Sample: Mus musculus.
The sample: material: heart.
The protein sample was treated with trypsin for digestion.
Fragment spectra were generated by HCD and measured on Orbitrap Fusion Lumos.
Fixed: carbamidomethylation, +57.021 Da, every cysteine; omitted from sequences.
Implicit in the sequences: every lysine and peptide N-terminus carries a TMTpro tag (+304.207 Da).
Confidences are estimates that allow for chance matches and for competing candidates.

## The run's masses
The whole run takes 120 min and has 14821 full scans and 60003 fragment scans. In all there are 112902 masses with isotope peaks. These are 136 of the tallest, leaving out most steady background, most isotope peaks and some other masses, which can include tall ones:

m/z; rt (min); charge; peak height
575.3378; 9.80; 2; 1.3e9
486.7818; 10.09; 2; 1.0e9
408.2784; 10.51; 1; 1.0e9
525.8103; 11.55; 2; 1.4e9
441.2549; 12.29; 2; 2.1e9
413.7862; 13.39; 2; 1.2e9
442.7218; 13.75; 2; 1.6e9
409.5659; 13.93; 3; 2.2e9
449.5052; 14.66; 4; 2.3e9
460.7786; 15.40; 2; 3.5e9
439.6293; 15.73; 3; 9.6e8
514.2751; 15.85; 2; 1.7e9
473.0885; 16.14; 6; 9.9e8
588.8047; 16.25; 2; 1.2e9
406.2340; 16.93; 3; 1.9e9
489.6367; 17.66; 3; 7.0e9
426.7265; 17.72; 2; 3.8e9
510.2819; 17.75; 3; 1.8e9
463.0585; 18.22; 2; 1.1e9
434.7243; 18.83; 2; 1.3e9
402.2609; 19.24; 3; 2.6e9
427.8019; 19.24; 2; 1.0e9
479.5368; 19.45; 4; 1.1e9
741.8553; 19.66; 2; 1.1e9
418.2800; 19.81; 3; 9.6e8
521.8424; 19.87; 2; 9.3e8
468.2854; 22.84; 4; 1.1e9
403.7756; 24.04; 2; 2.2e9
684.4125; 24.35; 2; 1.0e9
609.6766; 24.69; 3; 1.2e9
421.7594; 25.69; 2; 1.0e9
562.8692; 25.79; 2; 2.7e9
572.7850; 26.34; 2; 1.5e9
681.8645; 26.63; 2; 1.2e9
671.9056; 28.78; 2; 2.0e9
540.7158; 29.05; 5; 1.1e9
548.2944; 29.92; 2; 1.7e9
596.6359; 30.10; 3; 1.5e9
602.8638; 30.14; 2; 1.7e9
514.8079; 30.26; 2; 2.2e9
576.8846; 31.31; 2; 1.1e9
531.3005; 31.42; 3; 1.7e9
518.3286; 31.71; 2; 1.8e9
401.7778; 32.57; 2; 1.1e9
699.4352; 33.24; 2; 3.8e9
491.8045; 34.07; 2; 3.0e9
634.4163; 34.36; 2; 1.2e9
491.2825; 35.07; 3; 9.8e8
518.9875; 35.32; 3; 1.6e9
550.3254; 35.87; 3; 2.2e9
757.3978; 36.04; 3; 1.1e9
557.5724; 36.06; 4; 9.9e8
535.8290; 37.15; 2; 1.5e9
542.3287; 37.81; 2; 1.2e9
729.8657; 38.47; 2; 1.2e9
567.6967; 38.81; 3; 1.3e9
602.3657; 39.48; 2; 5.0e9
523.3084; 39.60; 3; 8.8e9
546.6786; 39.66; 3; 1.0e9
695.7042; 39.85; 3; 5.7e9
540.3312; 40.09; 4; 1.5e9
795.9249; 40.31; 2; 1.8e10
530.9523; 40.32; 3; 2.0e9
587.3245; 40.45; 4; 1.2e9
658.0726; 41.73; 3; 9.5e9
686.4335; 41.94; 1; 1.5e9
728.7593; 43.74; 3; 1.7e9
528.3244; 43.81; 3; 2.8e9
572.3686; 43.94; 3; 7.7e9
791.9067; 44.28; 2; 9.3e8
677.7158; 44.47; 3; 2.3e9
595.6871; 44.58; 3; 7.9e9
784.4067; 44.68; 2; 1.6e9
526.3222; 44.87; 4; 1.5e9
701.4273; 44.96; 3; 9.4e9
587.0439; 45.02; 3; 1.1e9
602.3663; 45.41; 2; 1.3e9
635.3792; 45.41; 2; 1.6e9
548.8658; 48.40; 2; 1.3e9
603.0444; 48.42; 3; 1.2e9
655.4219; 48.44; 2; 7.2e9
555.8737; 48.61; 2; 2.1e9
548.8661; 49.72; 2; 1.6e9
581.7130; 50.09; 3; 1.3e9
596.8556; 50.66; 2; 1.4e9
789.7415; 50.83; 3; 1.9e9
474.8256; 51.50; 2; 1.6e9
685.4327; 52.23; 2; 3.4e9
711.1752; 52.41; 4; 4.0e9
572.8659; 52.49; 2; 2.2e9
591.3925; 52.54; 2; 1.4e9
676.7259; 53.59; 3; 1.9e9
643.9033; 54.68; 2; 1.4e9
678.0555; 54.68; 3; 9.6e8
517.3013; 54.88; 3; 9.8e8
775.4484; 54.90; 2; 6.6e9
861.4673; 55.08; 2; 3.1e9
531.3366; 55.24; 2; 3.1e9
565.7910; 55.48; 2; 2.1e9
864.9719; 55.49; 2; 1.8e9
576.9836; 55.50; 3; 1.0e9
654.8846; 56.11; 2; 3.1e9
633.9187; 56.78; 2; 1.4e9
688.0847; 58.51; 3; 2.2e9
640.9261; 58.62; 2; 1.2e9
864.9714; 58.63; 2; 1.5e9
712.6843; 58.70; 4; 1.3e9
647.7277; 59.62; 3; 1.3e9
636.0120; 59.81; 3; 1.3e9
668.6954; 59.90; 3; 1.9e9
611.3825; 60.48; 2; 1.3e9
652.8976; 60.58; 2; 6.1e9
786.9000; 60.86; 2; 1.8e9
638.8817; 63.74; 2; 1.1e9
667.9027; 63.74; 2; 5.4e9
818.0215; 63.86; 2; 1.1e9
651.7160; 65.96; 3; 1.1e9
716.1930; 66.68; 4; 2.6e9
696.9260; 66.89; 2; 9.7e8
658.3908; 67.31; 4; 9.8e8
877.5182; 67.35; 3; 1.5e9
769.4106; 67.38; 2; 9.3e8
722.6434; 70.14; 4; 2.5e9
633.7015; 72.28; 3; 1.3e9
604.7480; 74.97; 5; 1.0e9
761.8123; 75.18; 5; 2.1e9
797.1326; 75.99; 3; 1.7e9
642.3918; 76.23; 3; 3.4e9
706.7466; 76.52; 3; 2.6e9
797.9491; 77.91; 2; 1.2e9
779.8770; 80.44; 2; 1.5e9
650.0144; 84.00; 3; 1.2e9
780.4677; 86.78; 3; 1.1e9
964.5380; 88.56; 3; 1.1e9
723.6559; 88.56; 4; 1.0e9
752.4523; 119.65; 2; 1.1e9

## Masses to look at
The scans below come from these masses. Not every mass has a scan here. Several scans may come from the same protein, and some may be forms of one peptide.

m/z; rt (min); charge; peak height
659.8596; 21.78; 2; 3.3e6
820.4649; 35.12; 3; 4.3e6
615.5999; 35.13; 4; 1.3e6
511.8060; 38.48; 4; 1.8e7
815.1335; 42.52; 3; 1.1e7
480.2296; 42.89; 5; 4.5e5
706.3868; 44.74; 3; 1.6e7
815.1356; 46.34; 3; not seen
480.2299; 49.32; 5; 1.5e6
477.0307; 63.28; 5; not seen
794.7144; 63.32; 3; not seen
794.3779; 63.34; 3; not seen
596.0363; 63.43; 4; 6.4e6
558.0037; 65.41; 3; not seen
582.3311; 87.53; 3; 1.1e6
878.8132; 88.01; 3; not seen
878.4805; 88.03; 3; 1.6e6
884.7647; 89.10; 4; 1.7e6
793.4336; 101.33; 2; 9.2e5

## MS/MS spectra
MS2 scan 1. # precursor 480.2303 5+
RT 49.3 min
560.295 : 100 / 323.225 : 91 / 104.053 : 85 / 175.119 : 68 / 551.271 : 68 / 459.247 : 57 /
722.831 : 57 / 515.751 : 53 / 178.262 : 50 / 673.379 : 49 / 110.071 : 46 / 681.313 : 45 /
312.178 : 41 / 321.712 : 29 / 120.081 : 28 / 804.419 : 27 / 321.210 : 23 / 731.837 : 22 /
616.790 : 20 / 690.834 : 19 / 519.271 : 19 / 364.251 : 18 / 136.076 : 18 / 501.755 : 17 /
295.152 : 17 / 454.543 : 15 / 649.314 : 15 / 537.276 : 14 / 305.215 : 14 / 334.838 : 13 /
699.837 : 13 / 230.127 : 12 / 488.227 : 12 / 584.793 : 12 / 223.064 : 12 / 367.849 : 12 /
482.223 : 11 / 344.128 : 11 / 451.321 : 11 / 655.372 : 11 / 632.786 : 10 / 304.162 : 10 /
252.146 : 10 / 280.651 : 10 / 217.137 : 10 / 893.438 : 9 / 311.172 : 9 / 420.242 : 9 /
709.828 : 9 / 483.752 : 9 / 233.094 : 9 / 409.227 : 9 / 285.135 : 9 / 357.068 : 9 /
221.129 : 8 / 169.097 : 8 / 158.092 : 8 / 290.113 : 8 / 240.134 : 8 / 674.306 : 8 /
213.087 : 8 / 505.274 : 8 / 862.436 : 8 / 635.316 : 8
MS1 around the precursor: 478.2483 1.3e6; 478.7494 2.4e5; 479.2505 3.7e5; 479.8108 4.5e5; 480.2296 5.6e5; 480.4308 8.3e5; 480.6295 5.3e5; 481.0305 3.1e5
What it could be:
- PSQM(ox)EHAMETMMLTFHR: almost certain, 99%
Source protein: Protein S100-A10 (S100a10, P08207)
Explained peaks:
| m/z | ion |
|---|---|
| 104.053 | Imm-M |
| 110.071 | Imm-H |
| 120.081 | Imm-F |
| 158.092 | y1-NH3+ |
| 175.119 | y1+ |
| 230.127 | y3++ |
| 233.094 | internal TM |
| 280.651 | y4++ |
| 285.135 | internal FH |
| 295.152 | y2-NH3+ |
| 305.215 | tag ion |
| 312.178 | y2+ |
| 459.247 | y3+ |
| 515.751 | b6++ |
| 551.271 | b7++ |
| 560.295 | y4+ |
| 616.790 | b8++ |
| 655.372 | y5-H2O+ |
| 673.379 | y5+ |
| 681.313 | b9++ |
| 722.831 | b10-H2O++ |
| 731.837 | b10++ |
| 804.419 | y6+ |
| 893.438 | b5+ |

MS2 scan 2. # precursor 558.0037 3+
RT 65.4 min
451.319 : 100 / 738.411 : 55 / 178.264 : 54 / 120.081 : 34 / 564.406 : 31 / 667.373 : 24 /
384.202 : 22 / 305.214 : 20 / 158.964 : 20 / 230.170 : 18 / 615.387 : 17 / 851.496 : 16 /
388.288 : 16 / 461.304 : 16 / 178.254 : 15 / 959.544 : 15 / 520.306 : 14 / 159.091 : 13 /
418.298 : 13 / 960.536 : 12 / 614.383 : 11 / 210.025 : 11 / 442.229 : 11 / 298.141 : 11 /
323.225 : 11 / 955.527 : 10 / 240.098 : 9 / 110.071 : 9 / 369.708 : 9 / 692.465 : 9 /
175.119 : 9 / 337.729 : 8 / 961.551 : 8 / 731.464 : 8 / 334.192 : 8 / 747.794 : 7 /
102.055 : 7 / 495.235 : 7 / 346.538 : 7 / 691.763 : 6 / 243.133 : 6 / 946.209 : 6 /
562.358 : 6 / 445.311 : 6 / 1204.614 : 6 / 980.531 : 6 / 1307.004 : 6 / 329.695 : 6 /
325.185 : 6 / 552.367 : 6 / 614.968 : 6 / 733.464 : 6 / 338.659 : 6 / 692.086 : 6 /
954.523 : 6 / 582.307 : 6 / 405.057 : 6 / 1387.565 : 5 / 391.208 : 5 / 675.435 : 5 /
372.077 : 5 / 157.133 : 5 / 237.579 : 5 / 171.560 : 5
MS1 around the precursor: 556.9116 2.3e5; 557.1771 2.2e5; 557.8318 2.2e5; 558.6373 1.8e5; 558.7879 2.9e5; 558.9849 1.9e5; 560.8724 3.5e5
What it could be:
- QSFALEQLK: almost certain, 99%
Source protein: Rho guanine nucleotide exchange factor 1 (Arhgef1, Q61210)
Explained peaks:
| m/z | ion |
|---|---|
| 102.055 | Imm-E |
| 120.081 | Imm-F |
| 305.214 | tag ion |
| 442.229 | internal ALEQ |
| 451.319 | y1+ |
| 520.306 | b2+ |
| 564.406 | y2+ |
| 667.373 | b3+ |
| 675.435 | y3-NH3+ |
| 692.465 | y3+ |
| 738.411 | b4+ |
| 851.496 | b5+ |
| 980.531 | b6+ |

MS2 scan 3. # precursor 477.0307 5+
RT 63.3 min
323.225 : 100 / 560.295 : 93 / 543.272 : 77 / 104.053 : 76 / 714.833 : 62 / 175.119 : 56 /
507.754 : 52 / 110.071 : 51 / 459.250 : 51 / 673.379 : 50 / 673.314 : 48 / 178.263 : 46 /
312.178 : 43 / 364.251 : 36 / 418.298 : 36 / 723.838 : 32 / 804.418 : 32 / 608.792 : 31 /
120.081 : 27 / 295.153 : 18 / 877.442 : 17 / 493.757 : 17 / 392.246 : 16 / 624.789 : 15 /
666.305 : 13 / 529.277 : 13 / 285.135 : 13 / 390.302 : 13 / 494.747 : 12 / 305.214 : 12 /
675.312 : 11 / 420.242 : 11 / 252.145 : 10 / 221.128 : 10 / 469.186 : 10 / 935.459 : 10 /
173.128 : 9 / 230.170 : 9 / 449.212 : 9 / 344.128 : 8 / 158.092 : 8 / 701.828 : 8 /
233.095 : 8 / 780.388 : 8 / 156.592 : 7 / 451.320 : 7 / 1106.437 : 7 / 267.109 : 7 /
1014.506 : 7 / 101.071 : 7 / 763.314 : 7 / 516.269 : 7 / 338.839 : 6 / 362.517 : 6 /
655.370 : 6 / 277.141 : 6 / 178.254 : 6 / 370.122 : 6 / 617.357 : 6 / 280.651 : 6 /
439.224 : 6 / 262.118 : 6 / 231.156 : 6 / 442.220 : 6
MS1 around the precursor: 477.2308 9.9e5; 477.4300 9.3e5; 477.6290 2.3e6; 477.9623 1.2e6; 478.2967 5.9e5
Relative to scan 1, this peptide measures about 16.00 Da lighter. Shared peaks include scan 1's y1+, y2+, y3+, y4+, y4++, y5+ and y6+. Shifted by that mass, divided by the ion's charge: scan 1's b5+ to 877.442, b6++ to 507.754, b7++ to 543.272, b8++ to 608.792, b9++ to 673.314.
What it could be:
- PSQMEHAMETMMLTFHR: almost certain, 99%
Source protein: Protein S100-A10 (S100a10, P08207)
Explained peaks:
| m/z | ion |
|---|---|
| 101.071 | Imm-Q |
| 104.053 | Imm-M |
| 110.071 | Imm-H |
| 120.081 | Imm-F |
| 156.592 | y2++ |
| 158.092 | y1-NH3+ |
| 175.119 | y1+ |
| 233.095 | internal TM |
| 267.109 | internal EH |
| 280.651 | y4++ |
| 285.135 | internal FH |
| 295.153 | y2-NH3+ |
| 305.214 | tag ion |
| 312.178 | y2+ |
| 442.220 | y3-NH3+ |
| 459.250 | y3+ |
| 469.186 | internal MEHA |
| 507.754 | b6++ |
| 543.272 | b7++ |
| 560.295 | y4+ |
| 608.792 | b8++ |
| 617.357 | b3+ |
| 655.370 | y5-H2O+ |
| 673.314 | b9++ |
| 673.379 | y5+ |
| 675.312 | y11-H2O++ |
| 714.833 | b10-H2O++ |
| 723.838 | b10++ |
| 804.418 | y6+ |
| 877.442 | b5+ |
| 935.459 | y7+ |
| 1014.506 | b6+ |

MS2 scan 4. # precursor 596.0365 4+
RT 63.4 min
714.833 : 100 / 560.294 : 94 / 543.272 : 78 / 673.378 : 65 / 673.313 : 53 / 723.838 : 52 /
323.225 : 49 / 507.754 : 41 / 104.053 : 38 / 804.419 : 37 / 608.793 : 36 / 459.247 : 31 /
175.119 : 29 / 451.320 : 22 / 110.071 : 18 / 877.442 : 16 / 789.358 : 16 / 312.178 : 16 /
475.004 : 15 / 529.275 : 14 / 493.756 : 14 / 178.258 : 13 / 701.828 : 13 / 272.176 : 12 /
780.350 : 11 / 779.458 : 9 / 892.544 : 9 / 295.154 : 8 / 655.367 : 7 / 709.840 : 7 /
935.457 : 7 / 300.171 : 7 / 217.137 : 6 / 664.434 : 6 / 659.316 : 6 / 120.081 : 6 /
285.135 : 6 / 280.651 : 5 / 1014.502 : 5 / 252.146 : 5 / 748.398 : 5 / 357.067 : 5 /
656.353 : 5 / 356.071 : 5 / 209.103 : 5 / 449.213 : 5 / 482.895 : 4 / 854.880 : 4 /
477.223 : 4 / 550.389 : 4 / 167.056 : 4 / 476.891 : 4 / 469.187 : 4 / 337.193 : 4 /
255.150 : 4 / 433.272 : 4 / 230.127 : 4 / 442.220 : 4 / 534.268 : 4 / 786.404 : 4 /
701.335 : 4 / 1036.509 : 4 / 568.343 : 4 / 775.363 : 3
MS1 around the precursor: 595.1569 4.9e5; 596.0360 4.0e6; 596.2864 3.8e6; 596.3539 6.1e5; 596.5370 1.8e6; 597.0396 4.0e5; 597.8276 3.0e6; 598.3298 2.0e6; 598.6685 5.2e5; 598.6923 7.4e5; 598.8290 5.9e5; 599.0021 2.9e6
The same neutral mass as scan 3, in a different charge state and at about the same time. Shared peaks include that scan's y1+, y2+, y3+, y4+, y4++, y5+, y6+ and y7+.
What it could be:
- PSQMEHAMETMMLTFHR: almost certain, 99%
Source protein: Protein S100-A10 (S100a10, P08207)
Explained peaks:
| m/z | ion |
|---|---|
| 104.053 | Imm-M |
| 110.071 | Imm-H |
| 120.081 | Imm-F |
| 175.119 | y1+ |
| 209.103 | internal HA |
| 230.127 | y3++ |
| 280.651 | y4++ |
| 285.135 | internal FH |
| 295.154 | y2-NH3+ |
| 312.178 | y2+ |
| 337.193 | y5++ |
| 442.220 | y3-NH3+ |
| 459.247 | y3+ |
| 469.187 | internal MEHA |
| 477.223 | internal TMML |
| 507.754 | b6++ |
| 534.268 | b7-H2O++ |
| 543.272 | b7++ |
| 560.294 | y4+ |
| 608.793 | b8++ |
| 655.367 | y5-H2O+ |
| 656.353 | y5-NH3+ |
| 673.313 | b9++ |
| 673.378 | y5+ |
| 714.833 | b10-H2O++ |
| 723.838 | b10++ |
| 748.398 | b4+ |
| 780.350 | b11-H2O++ |
| 786.404 | y6-H2O+ |
| 789.358 | b11++ |
| 804.419 | y6+ |
| 854.880 | b12++ |
| 877.442 | b5+ |
| 935.457 | y7+ |
| 1014.502 | b6+ |
| 1036.509 | y8+ |

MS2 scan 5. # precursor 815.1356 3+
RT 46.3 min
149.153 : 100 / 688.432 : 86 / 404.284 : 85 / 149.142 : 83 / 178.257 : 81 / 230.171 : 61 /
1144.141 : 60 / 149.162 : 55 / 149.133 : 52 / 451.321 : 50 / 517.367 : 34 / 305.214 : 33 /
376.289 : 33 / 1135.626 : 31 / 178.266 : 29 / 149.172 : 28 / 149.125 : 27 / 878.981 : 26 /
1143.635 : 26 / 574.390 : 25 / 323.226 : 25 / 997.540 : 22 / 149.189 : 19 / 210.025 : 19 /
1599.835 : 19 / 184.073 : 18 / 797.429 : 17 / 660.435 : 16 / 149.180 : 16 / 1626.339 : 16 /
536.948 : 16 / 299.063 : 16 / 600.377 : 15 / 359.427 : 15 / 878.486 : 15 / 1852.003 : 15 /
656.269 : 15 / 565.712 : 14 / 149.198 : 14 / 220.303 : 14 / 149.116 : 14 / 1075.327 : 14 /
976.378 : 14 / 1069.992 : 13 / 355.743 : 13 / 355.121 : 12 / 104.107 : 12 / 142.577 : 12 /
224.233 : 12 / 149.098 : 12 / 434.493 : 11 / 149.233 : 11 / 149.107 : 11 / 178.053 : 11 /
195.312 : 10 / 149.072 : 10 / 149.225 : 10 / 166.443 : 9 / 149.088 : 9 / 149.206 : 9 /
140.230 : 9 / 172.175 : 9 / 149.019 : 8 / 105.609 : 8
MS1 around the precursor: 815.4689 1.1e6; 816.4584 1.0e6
What it could be:
- VLGNPSNEEMNAKK: more likely than not, 70%
- another sequence or form: less likely, 30%
Source protein: Myosin light chain 1/3, skeletal muscle isoform (Myl1, P05977), if the peptide is right
Explained peaks:
| m/z | ion |
|---|---|
| 305.214 | tag ion |
| 376.289 | a1+ |
| 404.284 | b1+ |
| 451.321 | y1+ |
| 517.367 | b2+ |
| 574.390 | b3+ |
| 600.377 | y5++ |
| 660.435 | a4+ |
| 688.432 | b4+ |
| 878.486 | y10++ |
| 878.981 | y10++ M+1 |
| 1852.003 | y11-H2O+ |

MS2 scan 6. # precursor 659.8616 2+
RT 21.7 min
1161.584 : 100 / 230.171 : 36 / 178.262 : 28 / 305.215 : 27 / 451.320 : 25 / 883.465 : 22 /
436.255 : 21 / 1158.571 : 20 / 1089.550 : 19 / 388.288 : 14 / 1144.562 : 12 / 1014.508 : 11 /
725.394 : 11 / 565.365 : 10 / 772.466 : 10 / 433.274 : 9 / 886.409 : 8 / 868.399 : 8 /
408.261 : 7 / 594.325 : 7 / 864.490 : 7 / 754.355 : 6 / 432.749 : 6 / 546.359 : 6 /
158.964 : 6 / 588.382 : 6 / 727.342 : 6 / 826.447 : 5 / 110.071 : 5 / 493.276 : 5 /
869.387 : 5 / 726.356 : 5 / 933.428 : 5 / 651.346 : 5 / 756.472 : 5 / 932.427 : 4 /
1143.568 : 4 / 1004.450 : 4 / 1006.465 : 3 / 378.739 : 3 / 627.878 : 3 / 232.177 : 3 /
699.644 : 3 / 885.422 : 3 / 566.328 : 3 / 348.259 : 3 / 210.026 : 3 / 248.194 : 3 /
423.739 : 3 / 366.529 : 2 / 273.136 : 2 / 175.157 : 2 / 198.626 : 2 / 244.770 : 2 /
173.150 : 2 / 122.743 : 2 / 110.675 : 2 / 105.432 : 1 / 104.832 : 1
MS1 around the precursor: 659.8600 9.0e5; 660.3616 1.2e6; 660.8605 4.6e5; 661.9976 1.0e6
What it could be:
- MGGACSK: highly likely, 85%
- another sequence or form: less likely, 15%
Source protein: Uncharacterized protein (4931429P17Rik, Q9D4J2)
Explained peaks:
| m/z | ion |
|---|---|
| 305.215 | tag ion |
| 408.261 | a1+ |
| 436.255 | b1+ |
| 451.320 | y1+ |
| 493.276 | b2+ |
| 651.346 | prec-NH3++ |
| 826.447 | y5+ |
| 868.399 | b6+ |
| 883.465 | y6+ |

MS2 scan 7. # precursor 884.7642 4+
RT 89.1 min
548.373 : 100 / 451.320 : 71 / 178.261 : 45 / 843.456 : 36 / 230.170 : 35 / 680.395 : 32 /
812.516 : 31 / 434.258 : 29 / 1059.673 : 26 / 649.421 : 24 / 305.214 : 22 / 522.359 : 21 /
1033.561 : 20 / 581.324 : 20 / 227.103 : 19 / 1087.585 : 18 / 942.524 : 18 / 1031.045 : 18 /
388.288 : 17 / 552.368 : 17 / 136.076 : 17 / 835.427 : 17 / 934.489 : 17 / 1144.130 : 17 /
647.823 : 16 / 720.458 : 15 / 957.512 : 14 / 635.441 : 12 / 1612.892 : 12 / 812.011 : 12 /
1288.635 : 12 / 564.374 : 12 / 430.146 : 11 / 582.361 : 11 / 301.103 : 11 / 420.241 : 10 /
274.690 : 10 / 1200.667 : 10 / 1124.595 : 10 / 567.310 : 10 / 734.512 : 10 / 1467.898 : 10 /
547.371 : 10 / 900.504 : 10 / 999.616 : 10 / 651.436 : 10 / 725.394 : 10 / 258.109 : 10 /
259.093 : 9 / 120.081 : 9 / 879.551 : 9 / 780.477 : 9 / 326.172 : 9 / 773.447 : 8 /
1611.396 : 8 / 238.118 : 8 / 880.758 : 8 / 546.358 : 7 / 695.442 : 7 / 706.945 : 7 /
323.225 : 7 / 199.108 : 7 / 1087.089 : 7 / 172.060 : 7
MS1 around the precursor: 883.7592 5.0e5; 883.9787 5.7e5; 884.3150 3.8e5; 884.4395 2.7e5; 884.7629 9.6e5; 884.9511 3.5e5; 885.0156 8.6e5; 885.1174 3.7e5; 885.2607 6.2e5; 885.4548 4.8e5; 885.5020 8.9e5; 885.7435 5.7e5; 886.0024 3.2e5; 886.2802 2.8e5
What it could be:
- EFPGFLENQKDPLAVDKIMK: highly likely, 90%
Source protein: Protein S100-A10 (S100a10, P08207)
Explained peaks:
| m/z | ion |
|---|---|
| 120.081 | Imm-F |
| 305.214 | tag ion |
| 434.258 | b1+ |
| 451.320 | y1+ |
| 564.374 | y4++ |
| 581.324 | b2+ |
| 582.361 | y2+ |
| 695.442 | y3+ |
| 706.945 | y7++ |
| 812.011 | y9++ |
| 957.512 | b11++ |
| 1124.595 | b7+ |

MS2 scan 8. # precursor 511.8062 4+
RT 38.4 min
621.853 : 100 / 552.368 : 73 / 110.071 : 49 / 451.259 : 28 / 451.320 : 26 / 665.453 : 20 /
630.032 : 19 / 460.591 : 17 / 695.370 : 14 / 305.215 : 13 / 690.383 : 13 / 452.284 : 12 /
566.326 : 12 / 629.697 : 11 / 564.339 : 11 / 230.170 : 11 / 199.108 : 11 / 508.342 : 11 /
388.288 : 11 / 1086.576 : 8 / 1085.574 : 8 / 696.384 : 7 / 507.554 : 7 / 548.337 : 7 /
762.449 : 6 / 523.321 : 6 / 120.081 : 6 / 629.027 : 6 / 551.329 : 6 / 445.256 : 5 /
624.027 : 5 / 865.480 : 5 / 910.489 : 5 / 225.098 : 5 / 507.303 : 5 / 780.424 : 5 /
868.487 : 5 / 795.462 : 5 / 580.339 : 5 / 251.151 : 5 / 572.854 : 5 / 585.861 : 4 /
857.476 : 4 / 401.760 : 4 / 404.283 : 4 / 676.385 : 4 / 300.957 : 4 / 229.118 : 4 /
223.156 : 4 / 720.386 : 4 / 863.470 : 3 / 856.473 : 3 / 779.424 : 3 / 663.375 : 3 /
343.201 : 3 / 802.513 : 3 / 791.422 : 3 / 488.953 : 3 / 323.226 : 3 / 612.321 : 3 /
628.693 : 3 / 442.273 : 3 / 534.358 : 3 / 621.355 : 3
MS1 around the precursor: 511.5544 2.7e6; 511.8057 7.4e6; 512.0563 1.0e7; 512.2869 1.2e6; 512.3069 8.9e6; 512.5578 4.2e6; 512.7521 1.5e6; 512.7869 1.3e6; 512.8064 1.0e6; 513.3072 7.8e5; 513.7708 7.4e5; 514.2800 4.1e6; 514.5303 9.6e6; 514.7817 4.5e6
What it could be:
- FAGDKDHLTK: almost certain, 99%
Source protein: Protein S100-A10 (S100a10, P08207)
Explained peaks:
| m/z | ion |
|---|---|
| 110.071 | Imm-H |
| 120.081 | Imm-F |
| 223.156 | internal HL-CO |
| 251.151 | internal HL |
| 305.215 | tag ion |
| 401.760 | y4++ |
| 451.320 | y1+ |
| 452.284 | b1+ |
| 460.591 | b7+++ |
| 507.303 | prec-H2O++++ |
| 507.554 | prec-NH3++++ |
| 523.321 | b2+ |
| 534.358 | y2-H2O+ |
| 548.337 | internal DK |
| 552.368 | y2+ |
| 564.339 | b5++ |
| 580.339 | b3+ |
| 621.853 | b6++ |
| 665.453 | y3+ |
| 690.383 | b7++ |
| 695.370 | b4+ |
| 720.386 | internal GDKD |
| 802.513 | y4+ |

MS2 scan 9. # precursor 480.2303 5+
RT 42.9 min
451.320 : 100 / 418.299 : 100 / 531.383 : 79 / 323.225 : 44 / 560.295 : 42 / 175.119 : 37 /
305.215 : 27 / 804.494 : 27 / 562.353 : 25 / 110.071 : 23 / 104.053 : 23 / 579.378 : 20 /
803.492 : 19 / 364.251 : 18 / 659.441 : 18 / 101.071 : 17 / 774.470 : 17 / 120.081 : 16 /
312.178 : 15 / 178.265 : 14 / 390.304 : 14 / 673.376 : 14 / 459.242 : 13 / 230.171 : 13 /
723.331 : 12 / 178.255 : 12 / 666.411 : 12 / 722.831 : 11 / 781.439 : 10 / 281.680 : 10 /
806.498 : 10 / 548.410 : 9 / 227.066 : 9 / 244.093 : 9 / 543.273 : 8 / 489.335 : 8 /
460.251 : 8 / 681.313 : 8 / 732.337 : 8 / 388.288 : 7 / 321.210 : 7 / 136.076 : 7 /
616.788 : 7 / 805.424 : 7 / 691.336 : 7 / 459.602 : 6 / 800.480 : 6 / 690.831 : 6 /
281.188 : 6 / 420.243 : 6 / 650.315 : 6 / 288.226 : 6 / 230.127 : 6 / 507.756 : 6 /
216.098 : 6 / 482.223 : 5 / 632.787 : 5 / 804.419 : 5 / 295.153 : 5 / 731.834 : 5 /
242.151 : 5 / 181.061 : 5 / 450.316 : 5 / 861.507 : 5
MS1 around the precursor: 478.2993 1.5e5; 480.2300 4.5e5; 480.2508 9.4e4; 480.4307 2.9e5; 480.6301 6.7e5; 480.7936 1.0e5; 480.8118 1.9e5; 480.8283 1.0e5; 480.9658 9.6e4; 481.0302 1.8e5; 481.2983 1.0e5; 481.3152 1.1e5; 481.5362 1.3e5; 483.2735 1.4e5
Same precursor as scan 1, but 6 min earlier. A modification may sit on another residue here, which would move the fragments between the two sites. The peaks in common include that scan's b10++, y1+, y2+, y3+, y3++, y4+, y5+ and y6+.
What it could be:
- PSQMEHAM(ox)ETMMLTFHR: highly likely, 95%
Source protein: Protein S100-A10 (S100a10, P08207)
Explained peaks:
| m/z | ion |
|---|---|
| 101.071 | Imm-Q |
| 104.053 | Imm-M |
| 110.071 | Imm-H |
| 120.081 | Imm-F |
| 175.119 | y1+ |
| 230.127 | y3++ |
| 295.153 | y2-NH3+ |
| 305.215 | tag ion |
| 312.178 | y2+ |
| 459.242 | y3+ |
| 507.756 | b6++ |
| 543.273 | b7++ |
| 560.295 | y4+ |
| 616.788 | b8++ |
| 673.376 | y5+ |
| 681.313 | b9++ |
| 722.831 | b10-H2O++ |
| 723.331 | b10-H2O++ M+1 |
| 731.834 | b10++ |
| 732.337 | b10++ M+1 |
| 804.419 | y6+ |

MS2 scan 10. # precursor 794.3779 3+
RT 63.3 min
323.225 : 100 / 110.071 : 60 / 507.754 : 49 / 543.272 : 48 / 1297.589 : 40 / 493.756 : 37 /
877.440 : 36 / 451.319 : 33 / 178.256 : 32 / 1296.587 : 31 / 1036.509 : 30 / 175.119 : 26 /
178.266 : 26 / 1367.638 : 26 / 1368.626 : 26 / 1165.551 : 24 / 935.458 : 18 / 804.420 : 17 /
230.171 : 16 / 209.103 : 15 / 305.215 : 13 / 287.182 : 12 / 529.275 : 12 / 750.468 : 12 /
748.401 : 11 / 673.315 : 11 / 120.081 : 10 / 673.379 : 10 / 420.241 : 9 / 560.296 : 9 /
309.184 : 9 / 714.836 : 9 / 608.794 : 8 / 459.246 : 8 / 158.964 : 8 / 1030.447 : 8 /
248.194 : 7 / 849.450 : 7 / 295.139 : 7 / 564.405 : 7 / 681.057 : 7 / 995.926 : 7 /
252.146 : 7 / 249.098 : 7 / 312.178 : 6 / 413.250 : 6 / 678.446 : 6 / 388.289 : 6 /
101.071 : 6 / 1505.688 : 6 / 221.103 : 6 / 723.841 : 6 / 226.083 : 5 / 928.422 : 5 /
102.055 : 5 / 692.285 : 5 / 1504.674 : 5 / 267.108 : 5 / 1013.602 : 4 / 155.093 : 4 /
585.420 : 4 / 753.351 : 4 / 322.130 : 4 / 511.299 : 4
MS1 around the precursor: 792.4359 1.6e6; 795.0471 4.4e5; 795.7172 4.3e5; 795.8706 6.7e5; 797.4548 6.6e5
The same neutral mass as scan 4, at another charge and at about the same time. Recurring here: scan 4's y1+, y2+, y3+, y4+, y5+, y6+, y7+ and y8+.
What it could be:
- PSQMEHAMETMMLTFHR: almost certain, 99%
Source protein: Protein S100-A10 (S100a10, P08207)
Explained peaks:
| m/z | ion |
|---|---|
| 101.071 | Imm-Q |
| 102.055 | Imm-E |
| 110.071 | Imm-H |
| 120.081 | Imm-F |
| 175.119 | y1+ |
| 209.103 | internal HA |
| 249.098 | internal EH-H2O |
| 267.108 | internal EH |
| 305.215 | tag ion |
| 312.178 | y2+ |
| 459.246 | y3+ |
| 507.754 | b6++ |
| 543.272 | b7++ |
| 560.296 | y4+ |
| 608.794 | b8++ |
| 673.315 | b9++ |
| 673.379 | y5+ |
| 714.836 | b10-H2O++ |
| 723.841 | b10++ |
| 748.401 | b4+ |
| 804.420 | y6+ |
| 849.450 | a5+ |
| 877.440 | b5+ |
| 935.458 | y7+ |
| 1036.509 | y8+ |
| 1165.551 | y9+ |
| 1296.587 | y10+ |
| 1297.589 | y10+ M+1 |
| 1367.638 | y11+ |
| 1504.674 | y12+ |
| 1505.688 | y12+ M+1 |

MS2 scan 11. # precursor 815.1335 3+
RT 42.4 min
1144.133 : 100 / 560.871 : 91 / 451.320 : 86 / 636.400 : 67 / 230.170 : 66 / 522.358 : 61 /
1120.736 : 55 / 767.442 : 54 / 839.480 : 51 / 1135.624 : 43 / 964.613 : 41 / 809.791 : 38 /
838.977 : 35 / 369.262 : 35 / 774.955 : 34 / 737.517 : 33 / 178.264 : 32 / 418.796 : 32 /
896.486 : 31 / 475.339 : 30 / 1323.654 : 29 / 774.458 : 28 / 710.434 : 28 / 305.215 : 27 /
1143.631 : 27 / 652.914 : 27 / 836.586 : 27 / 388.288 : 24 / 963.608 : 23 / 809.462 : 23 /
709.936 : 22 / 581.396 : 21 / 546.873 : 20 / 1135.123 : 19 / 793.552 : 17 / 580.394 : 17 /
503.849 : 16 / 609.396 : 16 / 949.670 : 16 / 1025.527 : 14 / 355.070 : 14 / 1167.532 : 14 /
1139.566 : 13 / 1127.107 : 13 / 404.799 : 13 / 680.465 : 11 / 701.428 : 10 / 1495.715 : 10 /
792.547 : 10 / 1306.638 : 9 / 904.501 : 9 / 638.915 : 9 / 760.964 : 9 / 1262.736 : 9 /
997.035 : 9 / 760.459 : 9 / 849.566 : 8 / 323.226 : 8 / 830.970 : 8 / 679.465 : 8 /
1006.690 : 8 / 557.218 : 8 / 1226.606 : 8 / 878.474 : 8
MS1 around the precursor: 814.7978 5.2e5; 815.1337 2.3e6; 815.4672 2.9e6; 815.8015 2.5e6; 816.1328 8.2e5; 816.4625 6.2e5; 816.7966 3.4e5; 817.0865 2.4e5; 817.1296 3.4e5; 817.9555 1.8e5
What it could be:
- KVLGNPSNEEMNAK: almost certain, 99%
Source protein: Myosin light chain 1/3, skeletal muscle isoform (Myl1, P05977)
Explained peaks:
| m/z | ion |
|---|---|
| 305.215 | tag ion |
| 369.262 | b1++ |
| 418.796 | b2++ |
| 451.320 | y1+ |
| 475.339 | b3++ |
| 503.849 | b4++ |
| 522.358 | y2+ |
| 557.218 | internal PSNEE |
| 560.871 | b5++ |
| 609.396 | b6++ |
| 636.400 | y3+ |
| 652.914 | b7++ |
| 701.428 | b8-NH3++ |
| 709.936 | b8++ |
| 710.434 | b8++ M+1 |
| 737.517 | b1+ |
| 767.442 | y4+ |
| 774.458 | b9++ |
| 774.955 | b9++ M+1 |
| 809.462 | prec-NH3+++ |
| 809.791 | prec-NH3+++ M+1 |
| 836.586 | b2+ |
| 838.977 | b10++ |
| 839.480 | b10++ M+1 |
| 878.474 | y5-H2O+ |
| 896.486 | y5+ |
| 904.501 | b11++ |
| 949.670 | b3+ |
| 997.035 | b13++ |
| 1006.690 | b4+ |
| 1025.527 | y6+ |
| 1120.736 | b5+ |
| 1139.566 | y7+ |
| 1226.606 | y8+ |
| 1306.638 | y9-NH3+ |
| 1323.654 | y9+ |

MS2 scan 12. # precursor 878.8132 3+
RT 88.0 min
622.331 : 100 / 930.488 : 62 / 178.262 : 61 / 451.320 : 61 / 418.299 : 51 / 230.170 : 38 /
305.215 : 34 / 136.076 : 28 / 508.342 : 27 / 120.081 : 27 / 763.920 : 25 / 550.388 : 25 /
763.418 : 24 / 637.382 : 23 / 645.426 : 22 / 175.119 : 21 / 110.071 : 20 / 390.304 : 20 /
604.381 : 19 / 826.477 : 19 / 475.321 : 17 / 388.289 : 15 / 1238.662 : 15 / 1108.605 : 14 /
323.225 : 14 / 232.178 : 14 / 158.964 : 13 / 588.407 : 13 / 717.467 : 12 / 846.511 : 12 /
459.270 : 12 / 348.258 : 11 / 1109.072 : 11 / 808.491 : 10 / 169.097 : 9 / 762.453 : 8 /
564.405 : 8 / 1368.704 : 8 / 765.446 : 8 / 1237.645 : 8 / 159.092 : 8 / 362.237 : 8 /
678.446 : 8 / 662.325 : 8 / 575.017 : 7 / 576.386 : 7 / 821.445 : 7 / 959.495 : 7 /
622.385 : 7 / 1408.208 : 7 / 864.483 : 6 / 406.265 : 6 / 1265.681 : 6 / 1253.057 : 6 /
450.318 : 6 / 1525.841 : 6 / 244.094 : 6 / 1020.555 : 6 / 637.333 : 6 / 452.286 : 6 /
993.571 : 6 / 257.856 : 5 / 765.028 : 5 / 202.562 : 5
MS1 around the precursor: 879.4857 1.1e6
What it could be:
- LWIEFDGEKGLDYGGVAR at M+1: almost certain, 99%
Source protein: E3 ubiquitin-protein ligase NEDD4 (Nedd4, P46935)
Explained peaks:
| m/z | ion |
|---|---|
| 120.081 | Imm-F |
| 136.076 | Imm-Y |
| 159.092 | Imm-W |
| 175.119 | y1+ |
| 305.215 | tag ion |
| 390.304 | a1+ |
| 418.299 | b1+ |
| 459.270 | y5+ |
| 576.386 | a2+ |
| 604.381 | b2+ |
| 622.331 | y6+ |
| 717.467 | b3+ |
| 763.418 | y12++ |
| 763.920 | y12++ M+1 |
| 846.511 | b4+ |
| 993.571 | b5+ |
| 1108.605 | b6+ |
| 1525.841 | y12+ |

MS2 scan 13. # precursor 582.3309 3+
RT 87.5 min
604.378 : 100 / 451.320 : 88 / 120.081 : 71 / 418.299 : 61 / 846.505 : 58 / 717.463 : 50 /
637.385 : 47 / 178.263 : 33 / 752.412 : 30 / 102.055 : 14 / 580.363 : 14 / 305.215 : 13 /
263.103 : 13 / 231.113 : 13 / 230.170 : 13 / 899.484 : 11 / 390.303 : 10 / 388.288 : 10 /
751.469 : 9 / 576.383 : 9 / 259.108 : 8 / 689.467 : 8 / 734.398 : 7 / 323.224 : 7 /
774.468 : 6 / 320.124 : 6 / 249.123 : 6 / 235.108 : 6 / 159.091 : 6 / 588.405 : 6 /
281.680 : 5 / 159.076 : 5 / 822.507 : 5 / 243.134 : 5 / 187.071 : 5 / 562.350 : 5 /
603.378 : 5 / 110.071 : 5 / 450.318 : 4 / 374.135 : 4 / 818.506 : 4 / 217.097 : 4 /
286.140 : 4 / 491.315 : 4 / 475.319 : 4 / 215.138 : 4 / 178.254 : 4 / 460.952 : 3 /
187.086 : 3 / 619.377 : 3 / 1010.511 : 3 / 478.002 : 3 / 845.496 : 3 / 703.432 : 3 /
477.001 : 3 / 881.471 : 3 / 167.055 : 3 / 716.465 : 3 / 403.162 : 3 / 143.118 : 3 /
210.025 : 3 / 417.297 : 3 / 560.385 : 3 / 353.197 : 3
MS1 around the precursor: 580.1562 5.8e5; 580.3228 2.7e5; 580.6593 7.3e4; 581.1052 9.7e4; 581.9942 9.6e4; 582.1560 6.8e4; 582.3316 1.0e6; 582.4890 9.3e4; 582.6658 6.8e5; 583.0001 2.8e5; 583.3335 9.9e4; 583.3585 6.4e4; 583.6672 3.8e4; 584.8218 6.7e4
What it could be:
- LWIEFDGEK: almost certain, 99%
Source protein: E3 ubiquitin-protein ligase NEDD4 (Nedd4, P46935)
Explained peaks:
| m/z | ion |
|---|---|
| 102.055 | Imm-E |
| 120.081 | Imm-F |
| 159.076 | internal GE-CO |
| 159.091 | Imm-W |
| 187.071 | internal GE |
| 215.138 | internal IE-CO |
| 235.108 | internal FD-CO |
| 243.134 | internal IE |
| 263.103 | internal FD |
| 281.680 | y2-H2O++ |
| 305.215 | tag ion |
| 320.124 | internal FDG |
| 390.303 | a1+ |
| 418.299 | b1+ |
| 451.320 | y1+ |
| 562.350 | y2-H2O+ |
| 576.383 | a2+ |
| 580.363 | y2+ |
| 604.378 | b2+ |
| 619.377 | y3-H2O+ |
| 637.385 | y3+ |
| 689.467 | a3+ |
| 717.463 | b3+ |
| 734.398 | y4-H2O+ |
| 752.412 | y4+ |
| 818.506 | a4+ |
| 846.505 | b4+ |
| 881.471 | y5-H2O+ |
| 899.484 | y5+ |
| 1010.511 | y6-H2O+ |

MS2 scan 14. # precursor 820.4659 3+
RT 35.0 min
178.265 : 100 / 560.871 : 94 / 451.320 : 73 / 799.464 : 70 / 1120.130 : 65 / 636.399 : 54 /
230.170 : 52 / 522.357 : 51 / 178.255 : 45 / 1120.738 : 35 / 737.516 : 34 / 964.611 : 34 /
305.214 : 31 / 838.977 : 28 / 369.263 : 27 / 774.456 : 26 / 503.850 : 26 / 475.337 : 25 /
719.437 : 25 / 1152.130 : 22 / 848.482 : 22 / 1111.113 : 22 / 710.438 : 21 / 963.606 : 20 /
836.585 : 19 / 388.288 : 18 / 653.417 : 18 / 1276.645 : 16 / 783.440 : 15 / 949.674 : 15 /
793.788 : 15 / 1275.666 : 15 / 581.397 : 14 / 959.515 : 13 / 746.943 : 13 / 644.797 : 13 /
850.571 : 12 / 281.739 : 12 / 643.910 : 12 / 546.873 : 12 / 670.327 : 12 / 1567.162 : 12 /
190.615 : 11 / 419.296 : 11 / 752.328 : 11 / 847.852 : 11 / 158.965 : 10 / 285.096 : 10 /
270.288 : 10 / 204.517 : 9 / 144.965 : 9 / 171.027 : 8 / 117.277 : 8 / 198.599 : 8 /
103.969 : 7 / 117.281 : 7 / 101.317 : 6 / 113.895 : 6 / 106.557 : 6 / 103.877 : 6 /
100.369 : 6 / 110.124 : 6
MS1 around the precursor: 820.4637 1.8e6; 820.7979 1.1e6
Against scan 11, the neutral mass is about 16.00 Da heavier. Recurring here: scan 11's b4++, b5+, b5++, b9++, b10++, y1+, y2+ and y3+. Shifted by that mass: that scan's y4+ to 783.440.
What it could be:
- KVLGNPSNEEM(ox)NAK: almost certain, 99%
Source protein: Myosin light chain 1/3, skeletal muscle isoform (Myl1, P05977)
Explained peaks:
| m/z | ion |
|---|---|
| 305.214 | tag ion |
| 369.263 | b1++ |
| 451.320 | y1+ |
| 475.337 | b3++ |
| 503.850 | b4++ |
| 522.357 | y2+ |
| 560.871 | b5++ |
| 636.399 | y3+ |
| 643.910 | b7-H2O++ |
| 670.327 | y9++ |
| 719.437 | y4-CH4SO+ |
| 737.516 | b1+ |
| 774.456 | b9++ |
| 783.440 | y4+ |
| 836.585 | b2+ |
| 838.977 | b10++ |
| 848.482 | y5-CH4SO+ |
| 949.674 | b3+ |
| 1120.738 | b5+ |

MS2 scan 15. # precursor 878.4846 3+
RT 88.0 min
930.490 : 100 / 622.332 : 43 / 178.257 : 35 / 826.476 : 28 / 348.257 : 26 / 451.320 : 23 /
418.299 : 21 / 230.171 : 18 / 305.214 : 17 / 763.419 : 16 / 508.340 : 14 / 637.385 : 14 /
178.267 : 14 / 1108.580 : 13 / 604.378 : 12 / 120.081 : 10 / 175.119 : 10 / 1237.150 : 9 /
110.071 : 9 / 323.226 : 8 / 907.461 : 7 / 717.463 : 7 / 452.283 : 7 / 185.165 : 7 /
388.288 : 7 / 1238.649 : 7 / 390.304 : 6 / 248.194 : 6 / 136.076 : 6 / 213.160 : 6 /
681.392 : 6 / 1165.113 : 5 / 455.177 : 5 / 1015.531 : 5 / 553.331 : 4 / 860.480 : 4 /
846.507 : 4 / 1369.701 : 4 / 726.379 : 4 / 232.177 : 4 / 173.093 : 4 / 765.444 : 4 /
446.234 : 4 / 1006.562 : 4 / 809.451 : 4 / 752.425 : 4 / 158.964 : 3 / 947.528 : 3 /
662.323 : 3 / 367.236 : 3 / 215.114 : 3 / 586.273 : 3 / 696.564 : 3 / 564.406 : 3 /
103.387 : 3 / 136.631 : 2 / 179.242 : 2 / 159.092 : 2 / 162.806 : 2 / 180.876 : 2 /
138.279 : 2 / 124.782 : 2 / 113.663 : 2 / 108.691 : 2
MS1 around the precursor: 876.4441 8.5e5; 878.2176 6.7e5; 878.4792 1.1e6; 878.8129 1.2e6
Against scan 13, this peptide measures about 888.46 Da heavier. The peaks in common include that scan's b1+, b2+, b3+ and b4+.
What it could be:
- LWIEFDGEKGLDYGGVAR: highly likely, 90%
Source protein: E3 ubiquitin-protein ligase NEDD4 (Nedd4, P46935)
Explained peaks:
| m/z | ion |
|---|---|
| 120.081 | Imm-F |
| 136.076 | Imm-Y |
| 159.092 | Imm-W |
| 175.119 | y1+ |
| 305.214 | tag ion |
| 390.304 | a1+ |
| 418.299 | b1+ |
| 604.378 | b2+ |
| 622.332 | y6+ |
| 717.463 | b3+ |
| 763.419 | y12++ |
| 846.507 | b4+ |
| 907.461 | y9+ |
| 1006.562 | b12++ |
| 1015.531 | y16++ |

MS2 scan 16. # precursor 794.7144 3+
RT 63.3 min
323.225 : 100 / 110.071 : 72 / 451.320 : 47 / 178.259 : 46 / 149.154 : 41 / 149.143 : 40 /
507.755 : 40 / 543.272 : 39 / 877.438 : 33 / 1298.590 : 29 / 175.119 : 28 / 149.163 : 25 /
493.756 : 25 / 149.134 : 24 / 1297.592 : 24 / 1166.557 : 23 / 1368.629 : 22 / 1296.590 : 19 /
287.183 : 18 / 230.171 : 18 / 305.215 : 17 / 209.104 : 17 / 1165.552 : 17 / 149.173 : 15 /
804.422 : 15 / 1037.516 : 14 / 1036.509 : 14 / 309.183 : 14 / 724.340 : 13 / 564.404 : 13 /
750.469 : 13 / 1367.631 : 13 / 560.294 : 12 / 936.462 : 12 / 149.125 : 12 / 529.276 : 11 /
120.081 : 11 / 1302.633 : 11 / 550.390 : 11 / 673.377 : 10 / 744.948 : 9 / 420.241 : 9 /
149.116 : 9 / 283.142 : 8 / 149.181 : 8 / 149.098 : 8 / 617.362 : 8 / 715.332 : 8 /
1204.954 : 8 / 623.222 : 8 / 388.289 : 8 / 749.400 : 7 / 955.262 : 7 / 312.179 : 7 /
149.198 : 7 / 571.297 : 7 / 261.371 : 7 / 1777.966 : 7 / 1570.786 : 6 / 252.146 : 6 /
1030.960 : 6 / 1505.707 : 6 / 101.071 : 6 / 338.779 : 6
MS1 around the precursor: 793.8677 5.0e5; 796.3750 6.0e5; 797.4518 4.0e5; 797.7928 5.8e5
What it could be:
- PSQMEHAMETMMLTFHR at M+1: almost certain, 99%
Source protein: Protein S100-A10 (S100a10, P08207)
Explained peaks:
| m/z | ion |
|---|---|
| 101.071 | Imm-Q |
| 110.071 | Imm-H |
| 120.081 | Imm-F |
| 175.119 | y1+ |
| 305.215 | tag ion |
| 312.179 | y2+ |
| 507.755 | b6++ |
| 543.272 | b7++ |
| 560.294 | y4+ |
| 617.362 | b3+ |
| 673.377 | y5+ |
| 715.332 | b10-NH3++ |
| 804.422 | y6+ |
| 877.438 | b5+ |
| 1036.509 | y8+ |
| 1037.516 | y8+ M+1 |
| 1165.552 | y9+ |
| 1166.557 | y9+ M+1 |
| 1296.590 | y10+ |
| 1297.592 | y10+ M+1 |
| 1298.590 | y10+ M+2 |
| 1367.631 | y11+ |
| 1368.629 | y11+ M+1 |

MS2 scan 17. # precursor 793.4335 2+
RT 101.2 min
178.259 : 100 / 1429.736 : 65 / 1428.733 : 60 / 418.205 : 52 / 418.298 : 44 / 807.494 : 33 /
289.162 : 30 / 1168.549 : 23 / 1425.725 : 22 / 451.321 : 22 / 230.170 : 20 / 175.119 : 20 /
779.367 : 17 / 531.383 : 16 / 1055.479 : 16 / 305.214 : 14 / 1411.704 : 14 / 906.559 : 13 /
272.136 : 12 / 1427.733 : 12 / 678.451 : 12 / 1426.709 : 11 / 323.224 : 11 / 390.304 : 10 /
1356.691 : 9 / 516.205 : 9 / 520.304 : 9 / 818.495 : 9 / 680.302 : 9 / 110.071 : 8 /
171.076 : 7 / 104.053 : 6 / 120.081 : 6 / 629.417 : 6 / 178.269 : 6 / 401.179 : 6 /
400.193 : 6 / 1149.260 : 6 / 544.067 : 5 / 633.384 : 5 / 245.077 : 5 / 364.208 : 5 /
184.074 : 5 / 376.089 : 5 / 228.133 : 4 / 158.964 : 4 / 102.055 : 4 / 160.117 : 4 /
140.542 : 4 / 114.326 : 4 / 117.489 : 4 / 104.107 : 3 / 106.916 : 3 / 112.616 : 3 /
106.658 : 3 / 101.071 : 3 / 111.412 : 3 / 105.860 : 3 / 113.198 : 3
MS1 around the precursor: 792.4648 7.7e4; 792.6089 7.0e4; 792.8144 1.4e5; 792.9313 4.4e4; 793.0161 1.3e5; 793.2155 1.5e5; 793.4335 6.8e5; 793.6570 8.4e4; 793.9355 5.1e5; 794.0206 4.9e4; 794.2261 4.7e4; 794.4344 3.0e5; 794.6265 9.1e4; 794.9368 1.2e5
What it could be:
- ILFEVFDENR: more likely than not, 65%
- LLFEVFDENR: less likely, 35%
Mass alone cannot separate the I and L versions.
Source protein: E3 ubiquitin-protein ligase NEDD4 (Nedd4, P46935) (or a close relative)
Explained peaks (first sequence):
| m/z | ion |
|---|---|
| 102.055 | Imm-E |
| 120.081 | Imm-F |
| 175.119 | y1+ |
| 272.136 | y2-NH3+ |
| 289.162 | y2+ |
| 305.214 | tag ion |
| 390.304 | a1+ |
| 400.193 | y3-H2O+ |
| 401.179 | y3-NH3+ |
| 418.205 | y3+ |
| 418.298 | b1+ |
| 516.205 | y4-NH3+ |
| 531.383 | b2+ |
| 678.451 | b3+ |
| 680.302 | y5+ |
| 779.367 | y6+ |
| 807.494 | b4+ |
| 906.559 | b5+ |
| 1055.479 | y8+ |

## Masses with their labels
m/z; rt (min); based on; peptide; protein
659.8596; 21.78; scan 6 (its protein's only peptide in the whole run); MGGACSK; Uncharacterized protein (Q9D4J2) (rests on one peptide)
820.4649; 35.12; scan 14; KVLGNPSNEEM(ox)NAK; Myl1
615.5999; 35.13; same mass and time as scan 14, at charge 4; KVLGNPSNEEM(ox)NAK; Myl1
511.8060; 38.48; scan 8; FAGDKDHLTK; S100a10
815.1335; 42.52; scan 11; KVLGNPSNEEMNAK; Myl1
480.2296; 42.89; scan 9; PSQMEHAM(ox)ETMMLTFHR; S100a10
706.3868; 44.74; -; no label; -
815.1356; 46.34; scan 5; VLGNPSNEEMNAKK (uncertain); Myl1, if the peptide is right
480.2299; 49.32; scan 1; PSQM(ox)EHAMETMMLTFHR; S100a10
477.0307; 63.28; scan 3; PSQMEHAMETMMLTFHR; S100a10
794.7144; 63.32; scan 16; PSQMEHAMETMMLTFHR at M+1; S100a10
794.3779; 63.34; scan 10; PSQMEHAMETMMLTFHR; S100a10
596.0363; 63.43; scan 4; PSQMEHAMETMMLTFHR; S100a10
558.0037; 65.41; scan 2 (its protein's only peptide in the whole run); QSFALEQLK; Arhgef1 (rests on one peptide)
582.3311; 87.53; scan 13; LWIEFDGEK; Nedd4
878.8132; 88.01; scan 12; LWIEFDGEKGLDYGGVAR at M+1; Nedd4
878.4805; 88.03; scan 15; LWIEFDGEKGLDYGGVAR; Nedd4
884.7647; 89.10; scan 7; EFPGFLENQKDPLAVDKIMK; S100a10
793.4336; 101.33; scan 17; ILFEVFDENR (I or L uncertain); Nedd4 (or a close relative)

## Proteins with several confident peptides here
- Scans 1, 3, 4, 7, 8, 9, 10 and 16: 3 peptides of Protein S100-A10 (S100a10, P08207). These scans cover residues 2-28 and 38-57 of its 97 residues.
- Scans 12, 13, 15 and 17: 3 peptides of E3 ubiquitin-protein ligase NEDD4 (Nedd4, P46935). These scans cover residues 146-155 and 560-577 of its 887 residues. 1 of the peptides could also come from a close relative.